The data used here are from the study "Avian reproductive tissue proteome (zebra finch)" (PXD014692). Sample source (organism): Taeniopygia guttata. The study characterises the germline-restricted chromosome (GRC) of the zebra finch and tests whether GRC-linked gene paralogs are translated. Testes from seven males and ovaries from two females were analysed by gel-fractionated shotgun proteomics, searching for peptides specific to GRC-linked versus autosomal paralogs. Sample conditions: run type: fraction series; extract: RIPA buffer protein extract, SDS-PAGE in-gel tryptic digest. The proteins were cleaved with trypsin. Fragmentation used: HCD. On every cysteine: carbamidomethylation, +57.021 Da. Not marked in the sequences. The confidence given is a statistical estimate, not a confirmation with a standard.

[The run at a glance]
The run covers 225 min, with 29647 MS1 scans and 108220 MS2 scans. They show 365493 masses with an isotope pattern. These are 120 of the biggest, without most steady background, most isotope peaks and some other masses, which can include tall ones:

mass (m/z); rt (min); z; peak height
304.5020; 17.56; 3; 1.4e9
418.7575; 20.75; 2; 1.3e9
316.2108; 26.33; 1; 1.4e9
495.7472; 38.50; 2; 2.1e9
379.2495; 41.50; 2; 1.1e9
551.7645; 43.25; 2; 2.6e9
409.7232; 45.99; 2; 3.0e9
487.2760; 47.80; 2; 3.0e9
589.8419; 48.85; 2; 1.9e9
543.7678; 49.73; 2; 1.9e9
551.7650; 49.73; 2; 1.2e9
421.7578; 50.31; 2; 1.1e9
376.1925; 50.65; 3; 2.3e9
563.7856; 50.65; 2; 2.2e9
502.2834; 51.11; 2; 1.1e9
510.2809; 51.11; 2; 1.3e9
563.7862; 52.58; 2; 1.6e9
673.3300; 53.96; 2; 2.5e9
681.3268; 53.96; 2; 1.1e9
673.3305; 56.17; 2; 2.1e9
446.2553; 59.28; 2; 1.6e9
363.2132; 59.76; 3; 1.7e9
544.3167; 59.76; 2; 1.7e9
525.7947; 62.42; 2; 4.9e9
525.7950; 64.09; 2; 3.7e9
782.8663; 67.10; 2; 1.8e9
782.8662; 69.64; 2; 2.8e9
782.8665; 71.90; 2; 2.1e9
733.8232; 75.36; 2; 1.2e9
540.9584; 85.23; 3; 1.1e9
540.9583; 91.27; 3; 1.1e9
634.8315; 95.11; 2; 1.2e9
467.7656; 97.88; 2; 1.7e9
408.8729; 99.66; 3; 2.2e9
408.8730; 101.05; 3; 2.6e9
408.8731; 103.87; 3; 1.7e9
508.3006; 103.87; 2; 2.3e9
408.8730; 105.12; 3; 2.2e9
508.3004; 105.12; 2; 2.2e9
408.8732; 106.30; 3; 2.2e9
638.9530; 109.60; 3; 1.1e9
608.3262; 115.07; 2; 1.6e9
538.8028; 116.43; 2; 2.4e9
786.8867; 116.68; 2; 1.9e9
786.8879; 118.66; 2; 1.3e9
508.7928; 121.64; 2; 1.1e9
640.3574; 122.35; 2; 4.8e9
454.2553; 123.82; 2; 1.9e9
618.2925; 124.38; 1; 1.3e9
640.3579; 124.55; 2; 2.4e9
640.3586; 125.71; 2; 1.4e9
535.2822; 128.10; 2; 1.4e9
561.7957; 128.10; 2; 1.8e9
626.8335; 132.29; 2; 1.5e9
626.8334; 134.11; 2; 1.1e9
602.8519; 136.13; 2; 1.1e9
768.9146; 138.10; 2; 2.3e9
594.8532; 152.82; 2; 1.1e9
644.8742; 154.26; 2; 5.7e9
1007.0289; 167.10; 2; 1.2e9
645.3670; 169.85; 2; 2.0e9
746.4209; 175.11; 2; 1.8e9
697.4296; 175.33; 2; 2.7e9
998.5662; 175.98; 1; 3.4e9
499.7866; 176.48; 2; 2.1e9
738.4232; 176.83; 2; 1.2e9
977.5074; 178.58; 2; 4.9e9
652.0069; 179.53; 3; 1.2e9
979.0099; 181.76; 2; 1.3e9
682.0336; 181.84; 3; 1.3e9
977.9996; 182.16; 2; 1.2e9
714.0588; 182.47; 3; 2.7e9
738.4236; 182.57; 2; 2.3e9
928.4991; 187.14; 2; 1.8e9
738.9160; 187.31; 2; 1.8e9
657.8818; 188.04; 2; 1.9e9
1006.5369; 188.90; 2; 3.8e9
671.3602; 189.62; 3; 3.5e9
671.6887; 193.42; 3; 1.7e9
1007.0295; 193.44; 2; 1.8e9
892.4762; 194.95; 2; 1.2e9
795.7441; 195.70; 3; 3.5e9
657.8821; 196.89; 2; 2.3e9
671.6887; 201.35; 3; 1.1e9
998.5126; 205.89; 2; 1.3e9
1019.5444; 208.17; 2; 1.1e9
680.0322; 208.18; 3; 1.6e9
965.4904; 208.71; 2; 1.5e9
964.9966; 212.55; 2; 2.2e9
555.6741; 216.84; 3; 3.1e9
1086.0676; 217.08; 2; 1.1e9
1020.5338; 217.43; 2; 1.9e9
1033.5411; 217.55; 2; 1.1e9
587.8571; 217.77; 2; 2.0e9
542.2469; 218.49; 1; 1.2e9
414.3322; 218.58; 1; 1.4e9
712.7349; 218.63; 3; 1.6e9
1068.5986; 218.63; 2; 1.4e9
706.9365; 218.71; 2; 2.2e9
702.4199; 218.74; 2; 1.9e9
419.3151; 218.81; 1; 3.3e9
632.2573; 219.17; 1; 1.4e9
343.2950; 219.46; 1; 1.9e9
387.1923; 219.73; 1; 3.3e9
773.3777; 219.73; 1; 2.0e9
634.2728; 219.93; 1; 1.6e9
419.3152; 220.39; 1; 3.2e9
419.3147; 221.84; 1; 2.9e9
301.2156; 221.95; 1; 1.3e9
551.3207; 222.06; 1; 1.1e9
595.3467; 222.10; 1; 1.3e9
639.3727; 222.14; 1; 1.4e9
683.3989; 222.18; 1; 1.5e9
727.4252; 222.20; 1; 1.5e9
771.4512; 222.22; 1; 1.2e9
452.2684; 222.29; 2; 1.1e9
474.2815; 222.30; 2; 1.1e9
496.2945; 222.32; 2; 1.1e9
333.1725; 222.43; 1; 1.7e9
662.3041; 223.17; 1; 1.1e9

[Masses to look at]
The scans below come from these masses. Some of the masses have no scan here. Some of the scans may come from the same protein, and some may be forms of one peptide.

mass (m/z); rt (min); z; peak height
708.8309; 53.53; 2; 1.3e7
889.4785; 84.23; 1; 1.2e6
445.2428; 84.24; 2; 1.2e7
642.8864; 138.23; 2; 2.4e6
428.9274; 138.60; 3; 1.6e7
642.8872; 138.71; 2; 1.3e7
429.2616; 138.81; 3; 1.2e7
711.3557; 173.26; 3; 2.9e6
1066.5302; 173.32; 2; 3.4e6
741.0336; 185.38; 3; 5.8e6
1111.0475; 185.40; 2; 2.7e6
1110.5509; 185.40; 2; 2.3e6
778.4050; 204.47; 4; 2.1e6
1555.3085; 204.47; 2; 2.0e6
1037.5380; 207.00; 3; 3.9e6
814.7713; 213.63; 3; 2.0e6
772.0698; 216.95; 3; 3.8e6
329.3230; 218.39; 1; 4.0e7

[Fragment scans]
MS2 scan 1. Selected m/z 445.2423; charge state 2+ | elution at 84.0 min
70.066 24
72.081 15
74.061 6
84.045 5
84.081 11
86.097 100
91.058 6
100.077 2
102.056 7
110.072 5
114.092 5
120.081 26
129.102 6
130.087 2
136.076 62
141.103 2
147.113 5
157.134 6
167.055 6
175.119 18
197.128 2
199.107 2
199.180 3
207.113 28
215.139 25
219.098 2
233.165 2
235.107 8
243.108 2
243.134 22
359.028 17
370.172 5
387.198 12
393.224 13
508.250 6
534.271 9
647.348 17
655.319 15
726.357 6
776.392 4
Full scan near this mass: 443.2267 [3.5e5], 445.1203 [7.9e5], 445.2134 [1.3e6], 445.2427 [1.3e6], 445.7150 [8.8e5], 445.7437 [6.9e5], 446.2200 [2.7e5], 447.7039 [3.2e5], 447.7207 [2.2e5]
Match: LELFPDR (90%)
Source protein: EKC/KEOPS complex subunit TPRKB (TPRKB, A0A674GRB6)
Ions assigned:
ion	m/z
y1	175.119
y3	387.198
y4	534.271
y5	647.348
y6	776.392
b2	243.134
y3-NH3	370.172
a2	215.139
imm P	70.066
imm E-H2O	84.045
imm L/I	86.097
imm E	102.056
imm F	120.081
Looks chimeric with: YAFDFAR, charge 2, m/z 445.22; its peaks: b2 235.107, y3 393.224, y4 508.250, y5 655.319, y6 726.357

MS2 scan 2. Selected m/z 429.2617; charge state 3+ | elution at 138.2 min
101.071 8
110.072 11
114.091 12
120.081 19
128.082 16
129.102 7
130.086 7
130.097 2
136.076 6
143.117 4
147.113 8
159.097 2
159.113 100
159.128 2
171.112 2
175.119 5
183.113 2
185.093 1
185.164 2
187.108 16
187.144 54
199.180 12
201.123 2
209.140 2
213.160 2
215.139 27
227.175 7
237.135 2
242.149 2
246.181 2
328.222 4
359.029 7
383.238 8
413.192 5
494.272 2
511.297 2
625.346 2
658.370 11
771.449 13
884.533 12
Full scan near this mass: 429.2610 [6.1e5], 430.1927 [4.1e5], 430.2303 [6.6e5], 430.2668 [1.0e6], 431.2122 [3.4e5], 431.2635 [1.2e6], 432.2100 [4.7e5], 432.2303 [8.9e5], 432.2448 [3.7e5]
Match: SVTLLLFQHVK selected as M+1 (99%)
Source protein: EKC/KEOPS complex subunit TPRKB (TPRKB, A0A674GRB6)
Ions assigned:
ion	m/z
y1	147.113
y2	246.181
y3	383.238
y4	511.297
y5	658.370
y6	771.449
y7	884.533
b2	187.108
y1-H2O	129.102
y1-NH3	130.086
y4-NH3	494.272
a2	159.113
internal VT-H2O	183.113
internal TL-CO	187.144
internal LL-CO	199.180
internal VT	201.123
internal HV-CO	209.140
internal TL	215.139
internal LL	227.175
internal HV	237.135
internal TLL	328.222
internal FQH	413.192
imm Q	101.071
imm H	110.072
imm F	120.081

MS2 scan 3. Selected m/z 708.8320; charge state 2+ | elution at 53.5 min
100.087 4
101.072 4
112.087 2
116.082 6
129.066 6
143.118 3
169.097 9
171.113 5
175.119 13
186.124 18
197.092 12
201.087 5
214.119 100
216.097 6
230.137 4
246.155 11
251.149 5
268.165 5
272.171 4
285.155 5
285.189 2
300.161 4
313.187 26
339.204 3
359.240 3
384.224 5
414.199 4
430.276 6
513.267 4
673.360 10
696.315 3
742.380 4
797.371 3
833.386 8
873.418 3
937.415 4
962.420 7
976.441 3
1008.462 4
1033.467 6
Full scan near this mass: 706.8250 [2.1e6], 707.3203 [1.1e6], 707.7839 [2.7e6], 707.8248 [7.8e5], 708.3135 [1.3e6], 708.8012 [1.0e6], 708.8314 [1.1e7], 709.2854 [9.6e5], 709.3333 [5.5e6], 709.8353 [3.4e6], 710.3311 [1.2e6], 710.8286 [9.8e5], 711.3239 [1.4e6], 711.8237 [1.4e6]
Match: GGPGAPGSCAAATAGGR selected as M+2 (40%) or VAERGGGGDRDGDR (5%) or anything else (55%)
Source protein: Non-selective voltage-gated ion channel VDAC2 (VDAC2, A0A674HLV1), if the peptide is right
Ions assigned under the best match:
ion	m/z
y1	175.119
imm R-NH3	112.087

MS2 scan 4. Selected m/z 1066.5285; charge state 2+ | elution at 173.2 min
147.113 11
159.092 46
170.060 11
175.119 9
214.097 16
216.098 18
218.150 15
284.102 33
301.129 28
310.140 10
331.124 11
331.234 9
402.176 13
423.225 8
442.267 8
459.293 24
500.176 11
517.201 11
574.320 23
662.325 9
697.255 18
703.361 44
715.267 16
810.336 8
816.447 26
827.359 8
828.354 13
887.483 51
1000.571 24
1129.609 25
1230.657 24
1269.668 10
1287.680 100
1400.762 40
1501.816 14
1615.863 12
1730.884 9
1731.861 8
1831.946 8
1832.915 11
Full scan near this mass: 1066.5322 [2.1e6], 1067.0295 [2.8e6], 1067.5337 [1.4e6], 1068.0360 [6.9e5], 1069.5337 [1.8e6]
Match: WNTDNTLGTEIAIEDQLAK (99%)
Source protein: Non-selective voltage-gated ion channel VDAC2 (VDAC2, A0A674HLV1)
Ions assigned:
ion	m/z
y1	147.113
y2	218.150
y3	331.234
y4	459.293
y5	574.320
y6	703.361
y7	816.447
y8	887.483
y9	1000.571
y10	1129.609
y11	1230.657
y12	1287.680
y13	1400.762
y14	1501.816
y15	1615.863
y16	1730.884
b2	301.129
b3	402.176
b4	517.201
y4-NH3	442.267
y12-H2O	1269.668
b2-NH3	284.102
b4-NH3	500.176
b6-NH3	715.267
b7-NH3	828.354
internal NT	216.098
internal NTD	331.124
imm W	159.092

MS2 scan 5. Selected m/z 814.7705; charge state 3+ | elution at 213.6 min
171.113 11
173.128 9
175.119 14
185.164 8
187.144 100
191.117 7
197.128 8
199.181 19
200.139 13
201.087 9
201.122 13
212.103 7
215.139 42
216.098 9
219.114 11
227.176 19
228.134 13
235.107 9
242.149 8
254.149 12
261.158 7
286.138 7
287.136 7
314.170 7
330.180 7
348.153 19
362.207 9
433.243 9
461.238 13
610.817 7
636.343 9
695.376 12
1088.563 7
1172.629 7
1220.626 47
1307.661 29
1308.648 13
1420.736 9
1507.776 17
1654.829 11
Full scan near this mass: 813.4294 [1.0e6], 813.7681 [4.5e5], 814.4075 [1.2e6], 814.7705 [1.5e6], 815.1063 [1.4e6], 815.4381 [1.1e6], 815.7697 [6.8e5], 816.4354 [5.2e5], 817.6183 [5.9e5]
Match: TLFAEIIFSLSPSNNISDAFKK (90%)
Source protein: EKC/KEOPS complex subunit TPRKB (TPRKB, A0A674GRB6)
Ions assigned:
ion	m/z
y6	695.376
y11	1220.626
y11²⁺	610.817
y12	1307.661
y13	1420.736
y14	1507.776
y15	1654.829
b2	215.139
b3	362.207
b4	433.243
b2-H2O	197.128
a2	187.144
internal SL-CO	173.128
internal FA-CO	191.117
internal II-CO	199.181
internal NI-CO	200.139
internal AE	201.087
internal SL	201.122
internal FA	219.114
internal II	227.176
internal NI	228.134
internal FS	235.107
internal LF	261.158
internal AEI	314.170
internal FAE	348.153
internal LFAE	461.238

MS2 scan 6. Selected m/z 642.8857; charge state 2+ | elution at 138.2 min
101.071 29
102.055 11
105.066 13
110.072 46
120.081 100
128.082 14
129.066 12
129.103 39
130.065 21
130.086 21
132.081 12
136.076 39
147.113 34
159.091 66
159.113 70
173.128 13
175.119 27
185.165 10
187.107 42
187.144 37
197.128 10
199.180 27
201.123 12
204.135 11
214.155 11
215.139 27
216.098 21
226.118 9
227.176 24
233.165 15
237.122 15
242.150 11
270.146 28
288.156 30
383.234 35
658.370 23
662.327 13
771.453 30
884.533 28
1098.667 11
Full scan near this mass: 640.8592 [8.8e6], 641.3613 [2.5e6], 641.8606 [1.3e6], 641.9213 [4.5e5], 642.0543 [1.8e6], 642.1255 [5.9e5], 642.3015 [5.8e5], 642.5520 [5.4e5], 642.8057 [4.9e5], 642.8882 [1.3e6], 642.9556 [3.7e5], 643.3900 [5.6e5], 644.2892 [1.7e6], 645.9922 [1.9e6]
Match: SVTLLLFQHVK (99%)
Source protein: EKC/KEOPS complex subunit TPRKB (TPRKB, A0A674GRB6)
Ions assigned:
ion	m/z
y1	147.113
y5	658.370
y6	771.453
y7	884.533
y9	1098.667
b2	187.107
b3	288.156
y1-H2O	129.103
y1-NH3	130.086
b3-H2O	270.146
a2	159.113
internal VT-CO	173.128
internal TL-CO	187.144
internal TL-H2O	197.128
internal LL-CO	199.180
internal VT	201.123
internal TL	215.139
internal LL	227.176
imm Q	101.071
imm H	110.072
imm F	120.081

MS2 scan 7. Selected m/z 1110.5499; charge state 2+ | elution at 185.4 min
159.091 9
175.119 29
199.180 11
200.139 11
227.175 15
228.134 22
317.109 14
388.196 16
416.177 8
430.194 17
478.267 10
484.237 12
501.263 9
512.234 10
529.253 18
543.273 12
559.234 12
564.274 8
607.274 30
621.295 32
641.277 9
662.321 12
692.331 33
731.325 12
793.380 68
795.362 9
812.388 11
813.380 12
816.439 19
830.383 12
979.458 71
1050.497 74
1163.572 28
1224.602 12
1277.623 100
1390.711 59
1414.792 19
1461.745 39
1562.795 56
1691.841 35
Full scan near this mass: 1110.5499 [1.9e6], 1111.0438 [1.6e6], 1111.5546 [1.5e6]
Match: VSDNLETAINLAWTAGSNSTR (99%)
Source protein: Non-selective voltage-gated ion channel VDAC2 (VDAC2, A0A674HLV1)
Ions assigned:
ion	m/z
y1	175.119
y5	564.274
y6	621.295
y7	692.331
y8	793.380
y9	979.458
y10	1050.497
y11	1163.572
y12	1277.623
y13	1390.711
y14	1461.745
y15	1562.795
y16	1691.841
b4	416.177
b8	830.383
b5-NH3	512.234
b6-NH3	641.277
b12-NH3	1224.602
internal NL-CO	200.139
internal NL	228.134
internal SDN	317.109
internal SDNL	430.194
imm W	159.091

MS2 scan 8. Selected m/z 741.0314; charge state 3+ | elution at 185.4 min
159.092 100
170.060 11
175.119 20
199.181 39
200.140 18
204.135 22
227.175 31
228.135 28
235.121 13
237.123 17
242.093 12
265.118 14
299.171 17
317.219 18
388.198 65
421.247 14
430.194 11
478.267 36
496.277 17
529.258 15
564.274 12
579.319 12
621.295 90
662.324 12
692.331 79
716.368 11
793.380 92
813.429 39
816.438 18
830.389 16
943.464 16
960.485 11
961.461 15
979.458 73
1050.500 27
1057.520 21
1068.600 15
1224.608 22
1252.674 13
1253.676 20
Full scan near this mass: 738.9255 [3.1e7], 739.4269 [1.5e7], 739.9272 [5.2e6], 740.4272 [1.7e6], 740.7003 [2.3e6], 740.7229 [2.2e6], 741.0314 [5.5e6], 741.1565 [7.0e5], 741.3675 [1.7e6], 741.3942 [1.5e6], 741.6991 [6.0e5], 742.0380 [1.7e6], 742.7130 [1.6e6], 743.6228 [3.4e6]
Match: VSDNLETAINLAWTAGSNSTR selected as M+1 (85%) or VSDNLETAIN[+0.9840]LAWTAGSNSTR (15%)
Source protein: Non-selective voltage-gated ion channel VDAC2 (VDAC2, A0A674HLV1)
Ions assigned under the best match:
ion	m/z
y1	175.119
y5	564.274
y6	621.295
y7	692.331
y8	793.380
y9	979.458
y10	1050.500
b5	529.258
b8	830.389
b9	943.464
b10	1057.520
b12-NH3	1224.608
internal NL-CO	200.140
internal NL	228.135
internal AIN	299.171
internal SDNL	430.194
imm W	159.092

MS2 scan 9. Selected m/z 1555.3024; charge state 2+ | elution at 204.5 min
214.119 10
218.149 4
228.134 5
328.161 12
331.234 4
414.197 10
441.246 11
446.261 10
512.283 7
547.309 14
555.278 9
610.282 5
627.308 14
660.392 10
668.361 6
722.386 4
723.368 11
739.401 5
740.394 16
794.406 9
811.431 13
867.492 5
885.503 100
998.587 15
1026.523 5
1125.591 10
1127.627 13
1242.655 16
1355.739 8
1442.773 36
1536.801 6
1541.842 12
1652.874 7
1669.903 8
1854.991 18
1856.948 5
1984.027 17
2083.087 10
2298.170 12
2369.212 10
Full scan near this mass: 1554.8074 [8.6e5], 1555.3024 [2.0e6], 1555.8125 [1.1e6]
Match: NVNLADIASQVEGQQVSLDELPQLTDIAK selected as M+1 (99%)
Source protein: EKC/KEOPS complex subunit TPRKB (TPRKB, A0A674GRB6)
Ions assigned:
ion	m/z
y2	218.149
y3	331.234
y4	446.261
y5	547.309
y6	660.392
y8	885.503
y9	998.587
y10	1127.627
y11	1242.655
y12	1355.739
y13	1442.773
y14	1541.842
y15	1669.903
y17	1854.991
y18	1984.027
y19	2083.087
y21	2298.170
y22	2369.212
b2	214.119
b3	328.161
b4	441.246
b5	512.283
b6	627.308
b7	740.394
b8	811.431
b10	1026.523
b11	1125.591
y8-H2O	867.492
y15-NH3	1652.874
b6-NH3	610.282
b7-H2O	722.386
b7-NH3	723.368
b8-NH3	794.406
internal NL	228.134
internal NLAD	414.197
internal PQLTD	555.278
internal PQLTDI	668.361

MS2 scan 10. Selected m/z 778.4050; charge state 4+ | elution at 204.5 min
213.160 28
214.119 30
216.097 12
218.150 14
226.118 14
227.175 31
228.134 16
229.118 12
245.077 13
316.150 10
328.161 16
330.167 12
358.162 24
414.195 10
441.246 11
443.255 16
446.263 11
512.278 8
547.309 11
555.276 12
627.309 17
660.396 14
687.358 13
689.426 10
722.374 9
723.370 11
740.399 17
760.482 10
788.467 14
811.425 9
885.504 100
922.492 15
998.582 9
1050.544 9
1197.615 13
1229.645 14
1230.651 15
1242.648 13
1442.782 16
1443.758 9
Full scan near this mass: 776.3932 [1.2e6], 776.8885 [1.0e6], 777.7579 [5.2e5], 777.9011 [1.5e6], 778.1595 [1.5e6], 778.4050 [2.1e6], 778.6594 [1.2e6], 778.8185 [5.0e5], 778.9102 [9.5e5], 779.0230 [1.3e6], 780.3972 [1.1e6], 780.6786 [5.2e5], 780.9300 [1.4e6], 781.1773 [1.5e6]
Match: NVNLADIASQVEGQQVSLDELPQLTDIAK selected as M+2 (50%) or NVNLADIASQVEGQ[+0.9840]QVSLDELPQLTDIAK selected as M+1 (15%) or NVNLADIASQ[+0.9840]VEGQQVSLDELPQLTDIAK selected as M+1 (15%) or NVNLADIASQVEGQQ[+0.9840]VSLDELPQLTDIAK selected as M+1 (15%)
Source protein: EKC/KEOPS complex subunit TPRKB (TPRKB, A0A674GRB6)
Ions assigned under the best match:
ion	m/z
y2	218.150
y4	446.263
y5	547.309
y6	660.396
y7	788.467
y8	885.504
y8²⁺	443.255
y9	998.582
y11	1242.648
y13	1442.782
b2	214.119
b3	328.161
b4	441.246
b5	512.278
b6	627.309
b7	740.399
b8	811.425
b7-H2O	722.374
b7-NH3	723.370
internal SQ	216.097
internal PQ	226.118
internal NL	228.134
internal DI	229.118
internal DE	245.077
internal SLD	316.150
internal LTD	330.167
internal LDE	358.162
internal NLAD	414.195
internal PQLTD	555.276

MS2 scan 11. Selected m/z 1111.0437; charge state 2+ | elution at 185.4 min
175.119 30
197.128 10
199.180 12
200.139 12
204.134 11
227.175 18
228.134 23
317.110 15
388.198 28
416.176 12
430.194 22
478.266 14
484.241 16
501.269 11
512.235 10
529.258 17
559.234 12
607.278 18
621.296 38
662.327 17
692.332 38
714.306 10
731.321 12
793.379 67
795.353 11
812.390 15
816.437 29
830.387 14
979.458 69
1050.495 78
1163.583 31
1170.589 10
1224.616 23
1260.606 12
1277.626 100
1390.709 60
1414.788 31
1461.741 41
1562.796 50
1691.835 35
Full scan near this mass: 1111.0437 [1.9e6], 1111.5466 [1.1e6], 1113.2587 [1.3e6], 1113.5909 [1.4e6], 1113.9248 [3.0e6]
Match: VSDNLETAINLAWTAGSNSTR selected as M+1 (99%)
Source protein: Non-selective voltage-gated ion channel VDAC2 (VDAC2, A0A674HLV1)
Ions assigned:
ion	m/z
y1	175.119
y6	621.296
y7	692.332
y8	793.379
y9	979.458
y10	1050.495
y11	1163.583
y12	1277.626
y13	1390.709
y14	1461.741
y15	1562.796
y16	1691.835
b4	416.176
b5	529.258
b8	830.387
b11	1170.589
y12-NH3	1260.606
b5-NH3	512.235
b12-NH3	1224.616
a5	501.269
internal NL-CO	200.139
internal NL	228.134
internal SDN	317.110
internal SDNL	430.194

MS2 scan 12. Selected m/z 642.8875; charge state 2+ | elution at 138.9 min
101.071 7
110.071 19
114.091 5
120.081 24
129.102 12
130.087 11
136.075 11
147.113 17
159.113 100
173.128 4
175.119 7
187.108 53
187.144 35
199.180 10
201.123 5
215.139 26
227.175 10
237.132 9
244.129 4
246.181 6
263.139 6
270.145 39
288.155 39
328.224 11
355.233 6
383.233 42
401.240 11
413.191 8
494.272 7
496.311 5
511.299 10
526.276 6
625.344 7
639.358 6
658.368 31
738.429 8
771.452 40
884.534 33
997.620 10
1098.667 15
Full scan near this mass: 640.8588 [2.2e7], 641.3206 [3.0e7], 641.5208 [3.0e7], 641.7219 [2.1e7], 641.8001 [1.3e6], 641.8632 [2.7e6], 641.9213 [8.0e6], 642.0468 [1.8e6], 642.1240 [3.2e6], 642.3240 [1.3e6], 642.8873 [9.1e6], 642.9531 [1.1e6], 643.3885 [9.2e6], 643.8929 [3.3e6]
The same precursor as scan 6. The peaks in common include that scan's b2, b3, y1, y5, y6, y7 and y9.
Match: SVTLLLFQHVK (99%)
Source protein: EKC/KEOPS complex subunit TPRKB (TPRKB, A0A674GRB6)
Ions assigned:
ion	m/z
y1	147.113
y2	246.181
y4	511.299
y5	658.368
y6	771.452
y7	884.534
y8	997.620
y9	1098.667
b2	187.108
b3	288.155
b4	401.240
y1-H2O	129.102
y1-NH3	130.087
y4-NH3	494.272
b3-H2O	270.145
b5-H2O	496.311
a2	159.113
internal VT-CO	173.128
internal TL-CO	187.144
internal LL-CO	199.180
internal VT	201.123
internal TL	215.139
internal LL	227.175
internal TLL	328.224
internal FQH	413.191
internal LFQH	526.276
imm Q	101.071
imm H	110.071
imm F	120.081

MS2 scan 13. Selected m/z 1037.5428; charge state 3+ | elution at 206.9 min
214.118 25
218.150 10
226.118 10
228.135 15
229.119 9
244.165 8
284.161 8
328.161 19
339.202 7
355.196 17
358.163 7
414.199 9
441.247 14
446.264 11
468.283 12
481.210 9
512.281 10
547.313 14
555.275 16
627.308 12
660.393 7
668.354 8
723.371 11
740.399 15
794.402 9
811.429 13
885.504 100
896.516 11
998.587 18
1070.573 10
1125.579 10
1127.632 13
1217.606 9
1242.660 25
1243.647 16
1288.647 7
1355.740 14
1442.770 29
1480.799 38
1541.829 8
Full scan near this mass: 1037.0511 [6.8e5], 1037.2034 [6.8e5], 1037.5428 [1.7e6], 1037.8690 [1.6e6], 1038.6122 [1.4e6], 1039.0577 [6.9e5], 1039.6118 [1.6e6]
Match: NVNLADIASQVEGQQVSLDELPQLTDIAK selected as M+2 (98%)
Source protein: EKC/KEOPS complex subunit TPRKB (TPRKB, A0A674GRB6)
Ions assigned:
ion	m/z
y2	218.150
y4	446.264
y5	547.313
y6	660.393
y8	885.504
y9	998.587
y10	1127.632
y11	1242.660
y12	1355.740
y13	1442.770
y14	1541.829
b2	214.118
b3	328.161
b4	441.247
b5	512.281
b6	627.308
b7	740.399
b8	811.429
b11	1125.579
b7-NH3	723.371
b8-NH3	794.402
internal PQ	226.118
internal NL	228.135
internal DI	229.119
internal LPQ	339.202
internal LDE	358.163
internal NLAD	414.199
internal PQLTD	555.275

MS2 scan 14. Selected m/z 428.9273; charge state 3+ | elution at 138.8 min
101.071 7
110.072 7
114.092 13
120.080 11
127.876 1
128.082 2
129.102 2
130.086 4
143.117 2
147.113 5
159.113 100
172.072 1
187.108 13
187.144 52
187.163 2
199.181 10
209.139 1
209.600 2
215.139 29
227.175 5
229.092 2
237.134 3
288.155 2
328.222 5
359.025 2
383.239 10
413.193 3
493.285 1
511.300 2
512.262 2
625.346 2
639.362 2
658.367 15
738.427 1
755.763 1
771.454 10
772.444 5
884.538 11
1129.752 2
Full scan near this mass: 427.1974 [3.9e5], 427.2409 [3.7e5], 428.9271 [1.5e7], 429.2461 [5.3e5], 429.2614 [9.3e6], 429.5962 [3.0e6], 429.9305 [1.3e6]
Same neutral mass as scan 12, at another charge and at about the same time. The peaks in common include that scan's b2, b3, y1, y4, y5, y6 and y7.
Match: SVTLLLFQHVK (99%)
Source protein: EKC/KEOPS complex subunit TPRKB (TPRKB, A0A674GRB6)
Ions assigned:
ion	m/z
y1	147.113
y3	383.239
y4	511.300
y5	658.367
y6	771.454
y7	884.538
b2	187.108
b3	288.155
y1-H2O	129.102
y1-NH3	130.086
y4-H2O	493.285
a2	159.113
internal TL-CO	187.144
internal LL-CO	199.181
internal HV-CO	209.139
internal TL	215.139
internal LL	227.175
internal HV	237.134
internal TLL	328.222
internal FQH	413.193
internal FQHV	512.262
imm Q	101.071
imm H	110.072
imm F	120.080

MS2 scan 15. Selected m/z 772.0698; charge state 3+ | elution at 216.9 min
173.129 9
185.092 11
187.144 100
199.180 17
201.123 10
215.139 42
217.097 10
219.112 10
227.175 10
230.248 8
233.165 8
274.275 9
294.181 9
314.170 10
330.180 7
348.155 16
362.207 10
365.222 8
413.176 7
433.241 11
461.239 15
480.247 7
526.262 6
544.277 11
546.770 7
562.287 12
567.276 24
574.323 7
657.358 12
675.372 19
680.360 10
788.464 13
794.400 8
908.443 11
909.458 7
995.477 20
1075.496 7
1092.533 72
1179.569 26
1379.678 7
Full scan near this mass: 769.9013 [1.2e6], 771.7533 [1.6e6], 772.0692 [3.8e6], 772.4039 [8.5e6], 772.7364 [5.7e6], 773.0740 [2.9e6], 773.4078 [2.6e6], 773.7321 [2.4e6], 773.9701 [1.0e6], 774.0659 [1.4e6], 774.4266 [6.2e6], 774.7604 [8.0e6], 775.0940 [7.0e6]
Against scan 5, this peptide measures about 128.10 Da lighter. The peaks in common include scan 5's b2, b3 and b4. Shifted by that mass, divided by the ion's charge: scan 5's y6 to 567.276 (y5 here), y11 to 1092.533 (y10 here), y11²⁺ to 546.770 (y10²⁺ here), y12 to 1179.569 (y11 here), y14 to 1379.678 (y13 here).
Match: TLFAEIIFSLSPSNNISDAFK (99%)
Source protein: EKC/KEOPS complex subunit TPRKB (TPRKB, A0A674GRB6)
Ions assigned:
ion	m/z
y2	294.181
y3	365.222
y4	480.247
y5	567.276
y6	680.360
y7	794.400
y8	908.443
y9	995.477
y10	1092.533
y10²⁺	546.770
y11	1179.569
y13	1379.678
b2	215.139
b3	362.207
b4	433.241
b5	562.287
b6	675.372
y10-NH3	1075.496
b5-H2O	544.277
b6-H2O	657.358
a2	187.144
internal SL-CO	173.129
internal SP	185.092
internal II-CO	199.180
internal SL	201.123
internal FA	219.112
internal II	227.175
internal AEI	314.170
internal FAE	348.155
internal PSNN	413.176
internal LFAE	461.239
internal PSNNI	526.262

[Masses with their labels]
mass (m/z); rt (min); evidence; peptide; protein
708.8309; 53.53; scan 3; GGPGAPGSCAAATAGGR selected as M+2 (only a guess); VDAC2, if the peptide is right
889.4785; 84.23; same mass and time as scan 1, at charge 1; LELFPDR; TPRKB
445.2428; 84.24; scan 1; LELFPDR; TPRKB
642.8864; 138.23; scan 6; SVTLLLFQHVK; TPRKB
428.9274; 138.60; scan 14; SVTLLLFQHVK; TPRKB
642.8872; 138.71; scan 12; SVTLLLFQHVK; TPRKB
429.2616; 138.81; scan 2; SVTLLLFQHVK selected as M+1; TPRKB
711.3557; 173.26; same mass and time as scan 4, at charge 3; WNTDNTLGTEIAIEDQLAK; VDAC2
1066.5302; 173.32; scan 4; WNTDNTLGTEIAIEDQLAK; VDAC2
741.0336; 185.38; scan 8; VSDNLETAINLAWTAGSNSTR selected as M+1; VDAC2
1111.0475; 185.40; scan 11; VSDNLETAINLAWTAGSNSTR selected as M+1; VDAC2
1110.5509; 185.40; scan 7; VSDNLETAINLAWTAGSNSTR; VDAC2
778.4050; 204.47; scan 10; NVNLADIASQVEGQQVSLDELPQLTDIAK selected as M+2 (uncertain); TPRKB
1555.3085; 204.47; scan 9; NVNLADIASQVEGQQVSLDELPQLTDIAK selected as M+1; TPRKB
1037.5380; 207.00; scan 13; NVNLADIASQVEGQQVSLDELPQLTDIAK selected as M+2; TPRKB
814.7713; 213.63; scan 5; TLFAEIIFSLSPSNNISDAFKK; TPRKB
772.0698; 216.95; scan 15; TLFAEIIFSLSPSNNISDAFK; TPRKB
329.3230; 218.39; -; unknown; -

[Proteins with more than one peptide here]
- Scans 1, 2, 5, 6, 9, 10, 12, 13, 14 and 15: 5 peptides of EKC/KEOPS complex subunit TPRKB (TPRKB, A0A674GRB6). These scans cover residues 71-88, 138-159 and 180-208 of its 239 residues.
- Scans 4, 7, 8 and 11: 2 peptides of Non-selective voltage-gated ion channel VDAC2 (VDAC2, A0A674HLV1). These scans cover residues 135-153 and 258-278 of its 343 residues. Scan 3 may belong here too.